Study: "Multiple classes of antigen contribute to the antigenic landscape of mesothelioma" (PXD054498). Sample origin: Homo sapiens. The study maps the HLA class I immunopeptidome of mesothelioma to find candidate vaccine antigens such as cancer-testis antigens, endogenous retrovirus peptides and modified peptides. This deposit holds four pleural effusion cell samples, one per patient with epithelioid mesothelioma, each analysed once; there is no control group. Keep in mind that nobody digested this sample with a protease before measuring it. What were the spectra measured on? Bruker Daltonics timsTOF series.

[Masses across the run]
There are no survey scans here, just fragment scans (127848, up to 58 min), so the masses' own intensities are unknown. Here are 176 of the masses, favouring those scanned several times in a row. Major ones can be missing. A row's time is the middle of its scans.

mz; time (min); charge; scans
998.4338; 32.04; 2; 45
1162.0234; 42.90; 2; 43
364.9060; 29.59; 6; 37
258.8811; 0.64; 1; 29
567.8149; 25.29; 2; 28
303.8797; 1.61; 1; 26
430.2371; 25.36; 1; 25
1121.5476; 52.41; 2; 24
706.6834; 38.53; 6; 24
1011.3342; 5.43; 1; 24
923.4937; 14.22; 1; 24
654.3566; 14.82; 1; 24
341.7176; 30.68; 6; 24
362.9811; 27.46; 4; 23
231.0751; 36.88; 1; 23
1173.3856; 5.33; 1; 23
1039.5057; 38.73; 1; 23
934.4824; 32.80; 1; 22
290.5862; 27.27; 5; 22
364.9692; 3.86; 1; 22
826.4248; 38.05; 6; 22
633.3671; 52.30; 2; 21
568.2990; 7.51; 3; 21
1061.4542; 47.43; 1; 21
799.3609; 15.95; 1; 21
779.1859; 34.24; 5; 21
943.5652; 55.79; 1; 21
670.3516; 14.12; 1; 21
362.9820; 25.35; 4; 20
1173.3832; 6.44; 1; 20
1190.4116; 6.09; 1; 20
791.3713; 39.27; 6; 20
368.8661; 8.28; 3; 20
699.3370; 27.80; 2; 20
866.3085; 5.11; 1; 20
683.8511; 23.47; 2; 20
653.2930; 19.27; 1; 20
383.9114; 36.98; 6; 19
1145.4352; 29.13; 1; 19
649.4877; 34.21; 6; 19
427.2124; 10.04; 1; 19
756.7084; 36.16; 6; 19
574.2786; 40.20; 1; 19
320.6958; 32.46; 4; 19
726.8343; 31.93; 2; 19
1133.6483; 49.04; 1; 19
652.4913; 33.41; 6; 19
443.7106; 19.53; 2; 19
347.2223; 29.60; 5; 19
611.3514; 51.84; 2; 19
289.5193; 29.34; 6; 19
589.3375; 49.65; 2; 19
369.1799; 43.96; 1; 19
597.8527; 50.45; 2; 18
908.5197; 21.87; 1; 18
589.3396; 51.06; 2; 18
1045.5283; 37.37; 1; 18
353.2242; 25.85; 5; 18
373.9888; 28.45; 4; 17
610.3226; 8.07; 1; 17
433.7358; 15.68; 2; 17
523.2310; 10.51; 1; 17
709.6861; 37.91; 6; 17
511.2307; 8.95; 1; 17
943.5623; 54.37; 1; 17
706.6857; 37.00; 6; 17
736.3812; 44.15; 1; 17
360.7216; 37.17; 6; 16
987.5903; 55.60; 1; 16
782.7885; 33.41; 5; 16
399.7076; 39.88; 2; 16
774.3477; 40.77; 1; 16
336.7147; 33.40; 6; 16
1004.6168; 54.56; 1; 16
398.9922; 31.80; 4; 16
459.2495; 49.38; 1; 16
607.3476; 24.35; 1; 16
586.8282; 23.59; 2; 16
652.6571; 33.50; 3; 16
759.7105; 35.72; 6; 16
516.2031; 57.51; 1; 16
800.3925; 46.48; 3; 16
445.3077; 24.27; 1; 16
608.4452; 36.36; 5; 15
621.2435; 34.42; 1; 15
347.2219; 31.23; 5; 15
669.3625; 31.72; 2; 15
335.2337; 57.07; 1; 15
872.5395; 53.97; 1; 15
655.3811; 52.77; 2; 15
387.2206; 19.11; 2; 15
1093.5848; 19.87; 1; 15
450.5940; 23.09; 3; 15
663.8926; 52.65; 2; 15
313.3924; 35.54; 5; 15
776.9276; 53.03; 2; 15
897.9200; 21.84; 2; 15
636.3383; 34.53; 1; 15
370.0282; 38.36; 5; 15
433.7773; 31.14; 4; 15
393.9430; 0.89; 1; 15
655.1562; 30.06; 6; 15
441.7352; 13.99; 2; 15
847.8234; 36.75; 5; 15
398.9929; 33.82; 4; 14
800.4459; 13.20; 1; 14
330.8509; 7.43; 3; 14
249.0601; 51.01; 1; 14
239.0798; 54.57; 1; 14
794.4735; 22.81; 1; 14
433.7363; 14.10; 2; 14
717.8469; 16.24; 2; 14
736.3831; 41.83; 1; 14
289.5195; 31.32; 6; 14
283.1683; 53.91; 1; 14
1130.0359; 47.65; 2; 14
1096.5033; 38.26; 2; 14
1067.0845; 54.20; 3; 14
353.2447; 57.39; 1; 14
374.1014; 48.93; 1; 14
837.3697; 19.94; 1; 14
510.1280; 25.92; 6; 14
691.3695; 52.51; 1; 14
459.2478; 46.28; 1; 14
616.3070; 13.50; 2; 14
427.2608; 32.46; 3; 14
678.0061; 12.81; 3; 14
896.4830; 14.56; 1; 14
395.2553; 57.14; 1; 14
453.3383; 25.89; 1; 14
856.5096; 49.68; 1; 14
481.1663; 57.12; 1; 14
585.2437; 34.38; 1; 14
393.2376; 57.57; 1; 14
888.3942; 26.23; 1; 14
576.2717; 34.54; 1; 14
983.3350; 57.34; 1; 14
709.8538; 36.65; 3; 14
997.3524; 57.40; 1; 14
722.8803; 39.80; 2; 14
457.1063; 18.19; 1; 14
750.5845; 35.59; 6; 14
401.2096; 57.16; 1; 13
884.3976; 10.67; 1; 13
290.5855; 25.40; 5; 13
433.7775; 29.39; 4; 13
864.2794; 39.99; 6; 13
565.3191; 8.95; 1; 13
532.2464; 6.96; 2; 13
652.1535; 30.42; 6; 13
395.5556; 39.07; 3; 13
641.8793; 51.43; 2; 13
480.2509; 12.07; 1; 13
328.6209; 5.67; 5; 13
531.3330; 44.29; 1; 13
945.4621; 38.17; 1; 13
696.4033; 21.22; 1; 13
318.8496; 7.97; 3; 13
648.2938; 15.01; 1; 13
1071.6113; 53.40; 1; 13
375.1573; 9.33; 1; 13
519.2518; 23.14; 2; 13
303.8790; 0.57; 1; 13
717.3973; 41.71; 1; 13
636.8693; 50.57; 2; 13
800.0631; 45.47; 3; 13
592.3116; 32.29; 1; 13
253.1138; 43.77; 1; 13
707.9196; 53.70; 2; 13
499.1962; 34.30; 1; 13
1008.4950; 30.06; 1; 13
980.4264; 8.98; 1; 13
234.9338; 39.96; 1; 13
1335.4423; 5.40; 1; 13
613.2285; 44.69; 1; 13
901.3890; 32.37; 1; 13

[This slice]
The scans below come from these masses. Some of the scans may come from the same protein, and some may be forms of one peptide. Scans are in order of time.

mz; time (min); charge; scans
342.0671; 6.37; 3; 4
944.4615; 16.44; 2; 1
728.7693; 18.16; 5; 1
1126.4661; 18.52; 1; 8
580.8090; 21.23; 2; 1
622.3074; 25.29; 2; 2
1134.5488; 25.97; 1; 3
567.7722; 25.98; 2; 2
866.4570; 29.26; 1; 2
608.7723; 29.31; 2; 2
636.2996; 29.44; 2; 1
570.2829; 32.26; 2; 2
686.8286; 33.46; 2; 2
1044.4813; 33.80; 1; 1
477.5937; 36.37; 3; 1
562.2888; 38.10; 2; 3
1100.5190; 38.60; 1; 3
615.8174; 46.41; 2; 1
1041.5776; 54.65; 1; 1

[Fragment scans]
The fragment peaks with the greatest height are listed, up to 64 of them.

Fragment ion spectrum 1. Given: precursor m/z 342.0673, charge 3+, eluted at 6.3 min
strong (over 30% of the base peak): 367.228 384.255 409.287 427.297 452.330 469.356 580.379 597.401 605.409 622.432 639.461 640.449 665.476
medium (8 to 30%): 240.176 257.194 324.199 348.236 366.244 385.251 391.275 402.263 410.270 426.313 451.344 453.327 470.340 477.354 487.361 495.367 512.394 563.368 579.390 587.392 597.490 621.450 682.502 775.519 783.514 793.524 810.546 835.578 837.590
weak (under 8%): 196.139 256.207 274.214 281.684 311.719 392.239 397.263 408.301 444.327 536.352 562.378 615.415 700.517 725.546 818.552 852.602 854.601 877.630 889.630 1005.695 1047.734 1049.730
Fragment annotation: no ion series assigned
First choice: unassigned

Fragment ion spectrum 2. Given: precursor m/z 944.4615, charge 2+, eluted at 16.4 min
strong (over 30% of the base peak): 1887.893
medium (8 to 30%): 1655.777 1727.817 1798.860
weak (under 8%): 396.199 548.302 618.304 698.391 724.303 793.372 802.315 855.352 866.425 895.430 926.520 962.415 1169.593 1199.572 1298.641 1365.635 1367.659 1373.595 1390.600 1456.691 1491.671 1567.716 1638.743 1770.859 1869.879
Fragment annotation: 962.415 [y10], 698.391 [b6], 926.520 [b8 +EV], 1169.593 [b10 +NE], 1298.641 [b11 +E], 1456.691 [b13 +GT], 793.372 [b14(2+) +E], 1727.817 [b16 +AA], 1798.860 [b17 +A], 1770.859 [y17-H2O], 1567.716 [b14-H2O], 1638.743 [b15-H2O], 1887.893 [prec]
First choice: VHKSFVEVNEEGTEAAAA (prob. 0.90)
From: Serpin B9 (SERPINB9, P50453) (or a close relative)

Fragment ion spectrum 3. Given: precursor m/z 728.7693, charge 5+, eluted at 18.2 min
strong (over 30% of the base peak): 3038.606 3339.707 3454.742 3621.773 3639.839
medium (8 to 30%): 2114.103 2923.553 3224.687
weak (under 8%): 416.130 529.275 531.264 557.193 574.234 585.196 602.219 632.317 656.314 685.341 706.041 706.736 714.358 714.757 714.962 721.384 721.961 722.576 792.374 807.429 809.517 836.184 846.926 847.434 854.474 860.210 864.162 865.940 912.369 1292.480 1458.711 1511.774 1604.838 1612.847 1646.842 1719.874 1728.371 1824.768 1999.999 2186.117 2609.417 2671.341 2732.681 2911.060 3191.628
Fragment annotation: no ion series assigned
First choice: no confident match

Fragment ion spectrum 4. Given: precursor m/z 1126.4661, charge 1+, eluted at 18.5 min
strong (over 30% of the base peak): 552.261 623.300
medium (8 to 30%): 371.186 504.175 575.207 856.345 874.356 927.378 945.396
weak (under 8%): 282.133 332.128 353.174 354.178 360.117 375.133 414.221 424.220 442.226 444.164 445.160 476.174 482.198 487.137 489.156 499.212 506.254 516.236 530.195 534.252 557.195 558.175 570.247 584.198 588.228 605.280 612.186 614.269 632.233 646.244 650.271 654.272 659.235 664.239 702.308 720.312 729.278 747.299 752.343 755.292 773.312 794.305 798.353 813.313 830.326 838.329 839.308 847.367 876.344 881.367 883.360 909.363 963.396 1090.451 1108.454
Fragment annotation: 552.261 [y5], 623.300 [y6 +A], 752.343 [y7 +E], 375.133 [b3 +NEM], 504.175 [b4 +E], 575.207 [b5 +A], 773.312 [b7 +PT], 874.356 [b8 +T], 945.396 [b9 +A], 534.252 [y5-H2O], 557.195 [b5-H2O], 558.175 [b5-NH3], 755.292 [b7-H2O], 856.345 [b8-H2O], 927.378 [b9-H2O], 476.174 [a4], 1108.454 [prec-H2O], 332.128 [int MEA], 371.186 [int APTT]
First choice: NEMEAPTTAY (prob. 0.99)
From: Hematopoietic lineage cell-specific protein (HCLS1, P14317)

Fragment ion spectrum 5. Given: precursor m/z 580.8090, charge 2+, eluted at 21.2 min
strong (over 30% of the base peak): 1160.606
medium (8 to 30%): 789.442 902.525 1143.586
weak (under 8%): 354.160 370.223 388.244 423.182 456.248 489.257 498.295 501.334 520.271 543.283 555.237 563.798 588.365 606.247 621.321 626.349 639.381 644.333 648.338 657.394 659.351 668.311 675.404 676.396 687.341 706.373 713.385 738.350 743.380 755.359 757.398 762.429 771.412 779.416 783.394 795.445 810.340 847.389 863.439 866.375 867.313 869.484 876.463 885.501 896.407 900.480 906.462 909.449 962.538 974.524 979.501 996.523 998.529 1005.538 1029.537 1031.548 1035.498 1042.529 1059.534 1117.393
Fragment annotation: 388.244 [y3 +QKL], 501.334 [y4 +I], 588.365 [y5 +S], 675.404 [y6 +S], 789.442 [y7 +N], 902.525 [y8 +L], 1031.548 [y9 +E], 1029.537 [b9], 657.394 [y6-H2O], 771.412 [y7-H2O], 885.501 [y8-NH3], 354.160 [b3-H2O], 555.237 [b5-H2O], 755.359 [b7-H2O], 1160.606 [prec], 676.396 [y6+i]
First choice: EELNSSIQKL (prob. 0.99)
From: Coiled-coil domain-containing protein 28A (CCDC28A, Q8IWP9)

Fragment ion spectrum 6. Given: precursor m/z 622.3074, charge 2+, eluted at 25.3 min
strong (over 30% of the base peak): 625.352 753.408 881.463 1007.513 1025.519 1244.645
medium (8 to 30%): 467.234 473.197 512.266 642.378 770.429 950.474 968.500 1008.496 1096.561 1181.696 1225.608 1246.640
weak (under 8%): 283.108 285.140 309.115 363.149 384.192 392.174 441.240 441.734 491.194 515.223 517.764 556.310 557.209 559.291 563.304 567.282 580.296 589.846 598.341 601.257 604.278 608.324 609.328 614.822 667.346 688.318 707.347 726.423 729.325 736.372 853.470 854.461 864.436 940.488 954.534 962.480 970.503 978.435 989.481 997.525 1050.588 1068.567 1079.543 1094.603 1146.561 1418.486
Fragment annotation: no ion series assigned
First choice: no confident match

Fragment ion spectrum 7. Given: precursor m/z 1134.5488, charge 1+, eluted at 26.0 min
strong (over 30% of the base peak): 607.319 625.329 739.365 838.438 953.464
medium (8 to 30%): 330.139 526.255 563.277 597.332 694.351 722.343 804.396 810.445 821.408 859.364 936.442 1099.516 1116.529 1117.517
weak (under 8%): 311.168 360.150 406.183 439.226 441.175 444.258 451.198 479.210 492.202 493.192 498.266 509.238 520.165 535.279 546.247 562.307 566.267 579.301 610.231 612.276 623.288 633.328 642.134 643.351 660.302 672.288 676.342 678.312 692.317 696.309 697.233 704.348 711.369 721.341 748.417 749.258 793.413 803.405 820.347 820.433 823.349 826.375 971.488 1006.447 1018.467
Fragment annotation: 696.309 [y6], 859.364 [y7 +Y], 1006.447 [y8 +F], 439.226 [b3 +KFY], 526.255 [b4 +S], 625.329 [b5 +V], 739.365 [b6 +N], 838.438 [b7 +V], 953.464 [b8 +D], 492.202 [y4-H2O], 493.192 [y4-NH3], 678.312 [y6-H2O], 509.238 [b4-NH3], 607.319 [b5-H2O], 721.341 [b6-H2O], 722.343 [b6-NH3], 820.433 [b7-H2O], 821.408 [b7-NH3], 936.442 [b8-NH3], 498.266 [a4], 597.332 [a5], 711.369 [a6], 810.445 [a7], 1116.529 [prec-H2O], 1117.517 [prec-NH3]
First choice: KFYSVNVDY (prob. 0.99)
From: Cytochrome c oxidase subunit NDUFA4 (NDUFA4, O00483)

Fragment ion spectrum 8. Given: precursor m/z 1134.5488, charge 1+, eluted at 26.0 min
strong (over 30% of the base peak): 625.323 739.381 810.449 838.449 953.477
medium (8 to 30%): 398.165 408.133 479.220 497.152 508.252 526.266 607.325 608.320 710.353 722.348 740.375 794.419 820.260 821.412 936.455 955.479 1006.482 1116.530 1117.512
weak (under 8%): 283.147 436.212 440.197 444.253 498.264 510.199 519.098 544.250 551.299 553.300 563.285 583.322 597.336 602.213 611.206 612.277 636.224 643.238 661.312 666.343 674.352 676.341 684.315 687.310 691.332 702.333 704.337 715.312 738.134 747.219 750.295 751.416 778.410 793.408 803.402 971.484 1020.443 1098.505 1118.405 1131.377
The same precursor as scan 7 and at about the same time. Shared peaks include scan 7's b4, b6, b7 and b8.
Fragment annotation: 526.266 [b4], 739.381 [b6 +VN], 838.449 [b7 +V], 953.477 [b8 +D], 508.252 [b4-H2O], 607.325 [b5-H2O], 608.320 [b5-NH3], 722.348 [b6-NH3], 821.412 [b7-NH3], 936.455 [b8-NH3], 810.449 [a7], 1116.530 [prec-H2O], 1117.512 [prec-NH3], 740.375 [b6+i]
First choice: KFYSVNVDY (prob. 0.99)
From: Cytochrome c oxidase subunit NDUFA4 (NDUFA4, O00483)

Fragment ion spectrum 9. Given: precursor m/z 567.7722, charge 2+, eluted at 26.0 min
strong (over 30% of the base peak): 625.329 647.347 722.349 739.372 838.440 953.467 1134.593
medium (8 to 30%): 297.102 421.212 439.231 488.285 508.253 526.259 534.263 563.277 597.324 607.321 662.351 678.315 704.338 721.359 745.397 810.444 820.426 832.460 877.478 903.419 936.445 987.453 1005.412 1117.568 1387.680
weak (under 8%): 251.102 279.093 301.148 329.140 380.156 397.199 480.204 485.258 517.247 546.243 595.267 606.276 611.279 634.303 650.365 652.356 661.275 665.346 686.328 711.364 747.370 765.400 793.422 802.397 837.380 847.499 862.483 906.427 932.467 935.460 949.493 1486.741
The same neutral mass as scan 7, at another charge and at about the same time. Shared peaks include that scan's b3, b4, b5, b6, b7 and b8.
Fragment annotation: 439.231 [b3 +KFY], 526.259 [b4 +S], 625.329 [b5 +V], 739.372 [b6 +N], 838.440 [b7 +V], 953.467 [b8 +D], 279.093 [y2-H2O], 508.253 [b4-H2O], 607.321 [b5-H2O], 721.359 [b6-H2O], 722.349 [b6-NH3], 820.426 [b7-H2O], 935.460 [b8-H2O], 936.445 [b8-NH3], 810.444 [a7], 251.102 [int YS], 301.148 [int SVN], 329.140 [int NVD]
First choice: KFYSVNVDY (prob. 0.99)
From: Cytochrome c oxidase subunit NDUFA4 (NDUFA4, O00483)

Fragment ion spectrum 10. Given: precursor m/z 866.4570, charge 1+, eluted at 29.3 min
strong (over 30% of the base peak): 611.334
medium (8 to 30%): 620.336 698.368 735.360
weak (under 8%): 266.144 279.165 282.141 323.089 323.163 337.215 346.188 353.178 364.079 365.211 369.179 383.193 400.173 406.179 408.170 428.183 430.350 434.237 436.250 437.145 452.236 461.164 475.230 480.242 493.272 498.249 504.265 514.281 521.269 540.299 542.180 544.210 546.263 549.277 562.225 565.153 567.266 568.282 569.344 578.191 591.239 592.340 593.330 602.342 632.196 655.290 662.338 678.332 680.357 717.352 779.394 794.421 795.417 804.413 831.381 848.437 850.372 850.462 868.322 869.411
Fragment annotation: 346.188 [y3 +VDL], 514.281 [y5 +PA], 611.334 [y6 +P], 698.368 [y7 +S], 795.417 [y8 +P], 353.178 [b4], 521.269 [b6 +PA], 620.336 [b7 +V], 735.360 [b8 +D], 593.330 [y6-H2O], 680.357 [y7-H2O], 717.352 [b8-H2O], 493.272 [a6], 592.340 [a7], 848.437 [prec-H2O], 266.144 [int PPA], 282.141 [int PSP], 365.211 [int PPAV], 383.193 [int PAVD], 480.242 [int PPAVD]
First choice: APSPPAVDL (prob. 0.99)
From: Eukaryotic translation initiation factor 4 gamma 1 (EIF4G1, Q04637)

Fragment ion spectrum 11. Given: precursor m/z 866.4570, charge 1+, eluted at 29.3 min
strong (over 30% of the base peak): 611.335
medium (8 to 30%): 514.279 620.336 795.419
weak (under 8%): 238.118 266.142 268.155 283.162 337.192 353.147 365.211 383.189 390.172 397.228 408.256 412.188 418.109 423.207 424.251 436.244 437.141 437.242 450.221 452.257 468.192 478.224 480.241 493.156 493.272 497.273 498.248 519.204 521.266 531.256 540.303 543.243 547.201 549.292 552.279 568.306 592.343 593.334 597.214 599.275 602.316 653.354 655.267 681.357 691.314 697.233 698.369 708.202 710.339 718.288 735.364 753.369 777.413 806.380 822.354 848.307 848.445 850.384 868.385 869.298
The same precursor as scan 10 and at about the same time. Recurring here: scan 10's b6, b7, b8, y5, y6, y7 and y8.
Fragment annotation: 514.279 [y5], 611.335 [y6 +P], 698.369 [y7 +S], 795.419 [y8 +P], 450.221 [b5], 521.266 [b6 +A], 620.336 [b7 +V], 735.364 [b8 +D], 593.334 [y6-H2O], 777.413 [y8-H2O], 602.316 [b7-H2O], 493.272 [a6], 592.343 [a7], 848.445 [prec-H2O], 365.211 [int PPAV], 383.189 [int PAVD], 480.241 [int PPAVD], 549.292 [int PSPPAV]
First choice: APSPPAVDL (prob. 0.99)
From: Eukaryotic translation initiation factor 4 gamma 1 (EIF4G1, Q04637)

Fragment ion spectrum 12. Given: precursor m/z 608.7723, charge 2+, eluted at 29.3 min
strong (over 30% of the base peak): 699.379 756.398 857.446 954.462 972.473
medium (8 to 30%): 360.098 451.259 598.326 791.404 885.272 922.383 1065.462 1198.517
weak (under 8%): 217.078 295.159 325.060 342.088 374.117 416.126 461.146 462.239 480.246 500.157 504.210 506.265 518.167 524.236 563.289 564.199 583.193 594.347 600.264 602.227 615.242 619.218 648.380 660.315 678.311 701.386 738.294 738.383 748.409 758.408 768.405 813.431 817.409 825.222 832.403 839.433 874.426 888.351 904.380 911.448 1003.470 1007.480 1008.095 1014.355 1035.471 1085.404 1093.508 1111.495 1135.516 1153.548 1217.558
Fragment annotation: 295.159 [y2 +IY], 451.259 [y3 +R], 598.326 [y4 +F], 699.379 [y5 +T], 756.398 [y6 +G], 857.446 [y7 +T], 972.473 [y8 +D], 360.098 [b3 +DED], 461.146 [b4 +T], 518.167 [b5 +G], 619.218 [b6 +T], 922.383 [b8 +FR], 1035.471 [b9 +I], 738.383 [y6-H2O], 839.433 [y7-H2O], 954.462 [y8-H2O], 342.088 [b3-H2O], 500.157 [b5-H2O], 904.380 [b8-H2O], 217.078 [a2], 1007.480 [a9], 600.264 [prec-NH3(2+)], 462.239 [int GTFR]
First choice: DEDTGTFRIY (prob. 0.99)
From: RNA-binding protein FXR1 (FXR1, P51114)

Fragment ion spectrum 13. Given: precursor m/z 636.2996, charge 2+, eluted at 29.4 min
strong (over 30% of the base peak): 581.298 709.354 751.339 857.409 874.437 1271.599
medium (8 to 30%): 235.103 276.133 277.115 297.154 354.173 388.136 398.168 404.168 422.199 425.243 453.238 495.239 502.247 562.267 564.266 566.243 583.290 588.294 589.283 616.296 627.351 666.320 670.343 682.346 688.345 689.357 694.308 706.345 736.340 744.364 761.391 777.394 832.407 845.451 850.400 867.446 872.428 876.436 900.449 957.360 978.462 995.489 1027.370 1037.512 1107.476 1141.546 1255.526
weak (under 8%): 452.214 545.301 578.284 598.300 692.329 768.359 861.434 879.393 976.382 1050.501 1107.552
Fragment annotation: 422.199 [y3 +QQF], 578.284 [y5 +GV], 706.345 [y6 +Q], 777.394 [y7 +A], 874.437 [y8 +P], 1037.512 [y9 +Y], 235.103 [b2 +AY], 398.168 [b3 +Y], 495.239 [b4 +P], 566.243 [b5 +A], 694.308 [b6 +Q], 751.339 [b7 +G], 850.400 [b8 +V], 978.462 [b9 +Q], 276.133 [y2-H2O], 277.115 [y2-NH3], 857.409 [y8-NH3], 832.407 [b8-H2O], 666.320 [a6], 1271.599 [prec], 297.154 [int PAQ], 354.173 [int PAQG], 453.238 [int PAQGV], 581.298 [int PAQGVQ]
First choice: AYYPAQGVQQF (prob. 0.99)
From: Eukaryotic translation initiation factor 4 gamma 1 (EIF4G1, Q04637)

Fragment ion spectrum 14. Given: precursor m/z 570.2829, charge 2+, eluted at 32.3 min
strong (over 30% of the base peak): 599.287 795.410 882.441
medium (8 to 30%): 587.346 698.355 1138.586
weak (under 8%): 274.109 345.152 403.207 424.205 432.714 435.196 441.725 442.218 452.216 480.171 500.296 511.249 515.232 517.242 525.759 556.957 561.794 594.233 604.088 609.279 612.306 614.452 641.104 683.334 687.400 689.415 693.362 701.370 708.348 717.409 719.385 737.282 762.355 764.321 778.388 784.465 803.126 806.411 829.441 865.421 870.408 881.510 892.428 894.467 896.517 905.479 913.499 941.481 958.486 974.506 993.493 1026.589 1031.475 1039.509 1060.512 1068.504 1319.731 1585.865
Fragment annotation: 452.216 [y3 +RNY], 599.287 [y4 +F], 698.355 [y5 +V], 795.410 [y6 +P], 882.441 [y7 +S], 441.725 [y7(2+)], 1068.504 [y8 +W], 345.152 [b3 +AWS], 958.486 [b8], 435.196 [y3-NH3], 778.388 [y6-NH3], 865.421 [y7-NH3], 432.714 [y7-H2O(2+)], 525.759 [y8-H2O(2+)], 500.296 [int PVFR]
First choice: AWSPVFRNY (prob. 0.99)
From: Translation initiation factor eIF2B subunit epsilon (EIF2B5, Q13144)

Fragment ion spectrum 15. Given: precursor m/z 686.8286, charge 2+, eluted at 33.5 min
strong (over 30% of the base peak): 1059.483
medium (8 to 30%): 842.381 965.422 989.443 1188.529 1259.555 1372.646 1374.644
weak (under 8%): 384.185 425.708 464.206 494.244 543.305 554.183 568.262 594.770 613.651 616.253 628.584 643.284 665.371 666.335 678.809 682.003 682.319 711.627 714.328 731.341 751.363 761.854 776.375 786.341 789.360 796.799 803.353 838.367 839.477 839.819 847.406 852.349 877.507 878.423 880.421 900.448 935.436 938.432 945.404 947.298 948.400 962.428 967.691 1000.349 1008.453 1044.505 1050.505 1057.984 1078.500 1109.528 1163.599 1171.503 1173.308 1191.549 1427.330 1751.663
Fragment annotation: 776.375 [y6], 847.406 [y7 +A], 962.428 [y8 +D], 1059.483 [y9 +P], 1188.529 [y10 +E], 594.770 [y10(2+)], 1259.555 [y11 +A], 900.448 [b8], 494.244 [b9(2+) +S], 1044.505 [b10 +G], 1191.549 [b11 +F], 945.404 [y8-NH3], 1171.503 [y10-NH3], 1372.646 [prec]
First choice: IAEPDARFSGFY (prob. 0.99)
From: Cysteine-rich motor neuron 1 protein (CRIM1, Q9NZV1)

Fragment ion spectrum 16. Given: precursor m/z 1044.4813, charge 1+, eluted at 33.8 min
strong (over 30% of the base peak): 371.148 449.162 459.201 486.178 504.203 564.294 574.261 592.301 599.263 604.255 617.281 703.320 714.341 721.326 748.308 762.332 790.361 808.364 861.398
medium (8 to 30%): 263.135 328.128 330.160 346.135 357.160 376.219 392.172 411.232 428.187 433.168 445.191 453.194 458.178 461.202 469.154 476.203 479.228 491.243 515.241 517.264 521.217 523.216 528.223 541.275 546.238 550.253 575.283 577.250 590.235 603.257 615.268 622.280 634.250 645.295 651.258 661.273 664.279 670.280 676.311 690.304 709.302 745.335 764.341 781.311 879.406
Fragment annotation: 453.194 [y4], 263.135 [b2 +VY], 376.219 [b3 +I], 491.243 [b4 +D], 592.301 [b5 +T], 721.326 [b6 +E], 808.364 [b7 +S], 879.406 [b8 +A], 651.258 [y6-H2O], 764.341 [y7-H2O], 703.320 [b6-H2O], 790.361 [b7-H2O], 861.398 [b8-H2O], 564.294 [a5], 330.160 [int IDT], 392.172 [int YID], 459.201 [int IDTE]
First choice: VYIDTESAF (prob. 0.99)
From: DNA repair protein RAD51 homolog 2 (RAD51B, O15315)

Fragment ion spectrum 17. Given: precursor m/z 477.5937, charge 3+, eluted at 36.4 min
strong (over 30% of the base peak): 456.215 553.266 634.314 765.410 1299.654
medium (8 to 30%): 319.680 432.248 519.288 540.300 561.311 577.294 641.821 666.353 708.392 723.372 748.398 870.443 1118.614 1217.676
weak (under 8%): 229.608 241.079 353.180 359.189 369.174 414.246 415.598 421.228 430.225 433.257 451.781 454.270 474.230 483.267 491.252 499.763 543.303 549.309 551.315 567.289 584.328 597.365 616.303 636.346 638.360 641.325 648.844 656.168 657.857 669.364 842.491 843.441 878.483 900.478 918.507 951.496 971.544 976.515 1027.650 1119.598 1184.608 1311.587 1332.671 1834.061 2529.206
Fragment annotation: 561.311 [y5], 708.392 [y6 +F], 765.410 [y7 +G], 878.483 [y8 +L], 456.215 [b4], 553.266 [b5 +P], 666.353 [b6 +L], 723.372 [b7 +G], 870.443 [b8 +F], 499.763 [b9(2+) +K], 549.309 [b10(2+) +V], 1184.608 [b11 +S], 1299.654 [b12 +D], 543.303 [y5-H2O], 748.398 [y7-NH3], 353.180 [b7-H2O(2+)], 491.252 [b9-NH3(2+)], 540.300 [b10-H2O(2+)], 641.325 [b12-H2O(2+)], 641.821 [b12-NH3(2+)], 638.360 [a6], 430.225 [int KVSD], 636.346 [int PRDPLG]
First choice: SPRDPLGFKVSDL (prob. 0.99)
From: Pleckstrin homology domain-containing family G member 2 (PLEKHG2, Q9H7P9)

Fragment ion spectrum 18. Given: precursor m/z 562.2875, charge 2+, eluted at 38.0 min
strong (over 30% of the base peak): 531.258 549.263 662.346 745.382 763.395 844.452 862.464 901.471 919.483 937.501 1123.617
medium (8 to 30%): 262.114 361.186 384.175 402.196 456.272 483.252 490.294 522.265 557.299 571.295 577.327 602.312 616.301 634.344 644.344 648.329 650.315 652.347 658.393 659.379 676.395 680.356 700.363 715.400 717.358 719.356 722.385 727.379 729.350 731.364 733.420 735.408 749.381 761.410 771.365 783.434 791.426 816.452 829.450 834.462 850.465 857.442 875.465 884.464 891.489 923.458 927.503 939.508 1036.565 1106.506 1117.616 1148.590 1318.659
Fragment annotation: 262.114 [y2 +GW], 361.186 [y3 +V], 722.385 [y6 +FIT], 850.465 [y7 +K], 937.501 [y8 +S], 402.196 [b4], 549.263 [b5 +F], 662.346 [b6 +I], 763.395 [b7 +T], 862.464 [b8 +V], 919.483 [b9 +G], 557.299 [y5-H2O], 531.258 [b5-H2O], 644.344 [b6-H2O], 745.382 [b7-H2O], 844.452 [b8-H2O], 901.471 [b9-H2O], 634.344 [a6], 735.408 [a7], 834.462 [a8], 891.489 [a9], 490.294 [int KFIT]
First choice: GESKFITVGW (prob. 0.99)
From: Elongator complex protein 1 (ELP1, O95163)

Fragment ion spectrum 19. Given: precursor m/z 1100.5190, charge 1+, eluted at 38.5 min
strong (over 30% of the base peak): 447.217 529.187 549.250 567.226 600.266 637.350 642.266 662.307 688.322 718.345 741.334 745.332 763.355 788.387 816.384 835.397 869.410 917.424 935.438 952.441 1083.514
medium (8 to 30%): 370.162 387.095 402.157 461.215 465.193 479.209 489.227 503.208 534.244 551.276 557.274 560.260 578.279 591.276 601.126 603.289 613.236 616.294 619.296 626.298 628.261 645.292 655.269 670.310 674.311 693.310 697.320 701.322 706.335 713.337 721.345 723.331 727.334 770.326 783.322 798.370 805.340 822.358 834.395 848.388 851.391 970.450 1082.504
Fragment annotation: 447.217 [b4], 534.244 [b5 +S], 662.307 [b6 +Q], 763.355 [b7 +T], 834.395 [b8 +A], 935.438 [b9 +T], 549.250 [y5-H2O], 645.292 [b6-NH3], 745.332 [b7-H2O], 816.384 [b8-H2O], 917.424 [b9-H2O], 1082.504 [prec-H2O]
First choice: AFLDSQTATF (prob. 0.99)
From: Elongator complex protein 1 (ELP1, O95163)

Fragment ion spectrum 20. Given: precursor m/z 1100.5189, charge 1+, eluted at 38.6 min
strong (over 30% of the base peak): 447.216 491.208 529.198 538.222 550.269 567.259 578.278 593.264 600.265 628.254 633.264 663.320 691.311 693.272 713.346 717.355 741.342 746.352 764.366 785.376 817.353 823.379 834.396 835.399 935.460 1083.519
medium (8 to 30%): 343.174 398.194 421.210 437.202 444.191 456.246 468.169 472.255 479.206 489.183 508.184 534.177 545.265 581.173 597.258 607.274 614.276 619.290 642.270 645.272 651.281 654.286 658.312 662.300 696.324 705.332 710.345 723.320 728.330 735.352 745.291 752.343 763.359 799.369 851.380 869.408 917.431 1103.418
Same precursor as scan 19 and at about the same time. Recurring here: scan 19's b4, b6, b7 and b8.
Fragment annotation: 567.259 [y5], 654.286 [y6 +S], 447.216 [b4], 662.300 [b6 +SQ], 763.359 [b7 +T], 834.396 [b8 +A], 935.460 [b9 +T], 550.269 [y5-NH3], 645.272 [b6-NH3], 746.352 [b7-NH3], 817.353 [b8-NH3], 917.431 [b9-H2O], 735.352 [a7], 1083.519 [prec-NH3]
First choice: AFLDSQTATF (prob. 0.99)
From: Elongator complex protein 1 (ELP1, O95163)

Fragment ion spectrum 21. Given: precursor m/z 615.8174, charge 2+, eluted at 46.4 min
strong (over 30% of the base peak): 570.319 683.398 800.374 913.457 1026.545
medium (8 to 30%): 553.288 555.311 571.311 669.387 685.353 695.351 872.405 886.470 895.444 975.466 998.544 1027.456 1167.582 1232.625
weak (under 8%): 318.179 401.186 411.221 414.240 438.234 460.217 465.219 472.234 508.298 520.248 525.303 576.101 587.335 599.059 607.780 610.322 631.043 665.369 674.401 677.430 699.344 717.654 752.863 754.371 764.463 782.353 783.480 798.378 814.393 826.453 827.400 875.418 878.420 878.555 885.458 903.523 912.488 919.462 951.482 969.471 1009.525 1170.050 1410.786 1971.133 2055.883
Fragment annotation: 318.179 [y2 +LW], 472.234 [b4], 571.311 [b5 +V], 685.353 [b6 +N], 800.374 [b7 +D], 913.457 [b8 +L], 1026.545 [b9 +L], 553.288 [b5-H2O], 782.353 [b7-H2O], 895.444 [b8-H2O], 1009.525 [b9-NH3], 885.458 [a8], 998.544 [a9]
First choice: DEVKVNDLLW (prob. 0.99)
From: Elongator complex protein 1 (ELP1, O95163)

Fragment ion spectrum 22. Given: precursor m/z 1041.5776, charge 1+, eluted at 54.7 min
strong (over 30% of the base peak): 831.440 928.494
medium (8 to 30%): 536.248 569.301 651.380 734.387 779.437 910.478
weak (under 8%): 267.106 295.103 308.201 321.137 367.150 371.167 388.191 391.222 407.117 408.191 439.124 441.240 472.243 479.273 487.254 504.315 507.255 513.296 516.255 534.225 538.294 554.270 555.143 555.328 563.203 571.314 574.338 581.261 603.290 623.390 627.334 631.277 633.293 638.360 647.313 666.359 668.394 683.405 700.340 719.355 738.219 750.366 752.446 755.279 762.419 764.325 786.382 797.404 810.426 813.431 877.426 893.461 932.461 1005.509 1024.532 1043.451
Fragment annotation: 734.387 [y6], 831.440 [y7 +P], 928.494 [y8 +P], 308.201 [b3 +LPP], 504.315 [b5 +PV], 651.380 [b6 +F], 779.437 [b7 +Q], 910.478 [b8 +M], 762.419 [b7-NH3], 893.461 [b8-NH3], 623.390 [a6], 1024.532 [prec-NH3], 441.240 [int PPVF], 538.294 [int PPPVF], 569.301 [int PPVFQ], 603.290 [int PVFQM], 666.359 [int PPPVFQ], 700.340 [int PPVFQM]
First choice: LPPPVFQML (prob. 0.99)
From: Mitochondrial import receptor subunit TOM20 homolog (TOMM20, Q15388)
Likely interfering peptide: MYLVPAAMF (1+, m/z 1042.51): 408.191 [b3], 507.255 [b4], 536.248 [y5], 877.426 [b8]

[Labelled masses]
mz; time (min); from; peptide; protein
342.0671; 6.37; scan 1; unassigned; -
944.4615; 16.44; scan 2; VHKSFVEVNEEGTEAAAA; SERPINB9 (or a close relative)
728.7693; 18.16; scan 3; unassigned; -
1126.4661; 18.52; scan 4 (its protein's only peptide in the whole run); NEMEAPTTAY; HCLS1 (rests on one peptide)
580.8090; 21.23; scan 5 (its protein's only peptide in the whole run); EELNSSIQKL; CCDC28A (rests on one peptide)
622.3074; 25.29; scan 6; unassigned; -
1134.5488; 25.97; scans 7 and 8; KFYSVNVDY; NDUFA4
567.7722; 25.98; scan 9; KFYSVNVDY; NDUFA4
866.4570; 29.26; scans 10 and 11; APSPPAVDL; EIF4G1
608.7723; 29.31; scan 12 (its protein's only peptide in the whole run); DEDTGTFRIY; FXR1 (rests on one peptide)
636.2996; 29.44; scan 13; AYYPAQGVQQF; EIF4G1
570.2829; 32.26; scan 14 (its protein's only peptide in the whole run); AWSPVFRNY; EIF2B5 (rests on one peptide)
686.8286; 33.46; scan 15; IAEPDARFSGFY; CRIM1
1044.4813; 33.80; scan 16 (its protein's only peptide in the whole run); VYIDTESAF; RAD51B (rests on one peptide)
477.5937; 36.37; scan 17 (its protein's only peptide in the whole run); SPRDPLGFKVSDL; PLEKHG2 (rests on one peptide)
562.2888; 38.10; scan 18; GESKFITVGW; ELP1
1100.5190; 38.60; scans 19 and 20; AFLDSQTATF; ELP1
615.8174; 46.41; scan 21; DEVKVNDLLW; ELP1
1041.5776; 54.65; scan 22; LPPPVFQML; TOMM20

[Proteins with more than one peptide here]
- Scans 10, 11 and 13: 2 peptides of Eukaryotic translation initiation factor 4 gamma 1 (EIF4G1, Q04637). These scans cover residues 144-154 and 407-415 of its 1599 residues.
- Scans 18, 19, 20 and 21: 3 peptides of Elongator complex protein 1 (ELP1, O95163). These scans cover residues 154-163, 285-294 and 1122-1131 of its 1332 residues.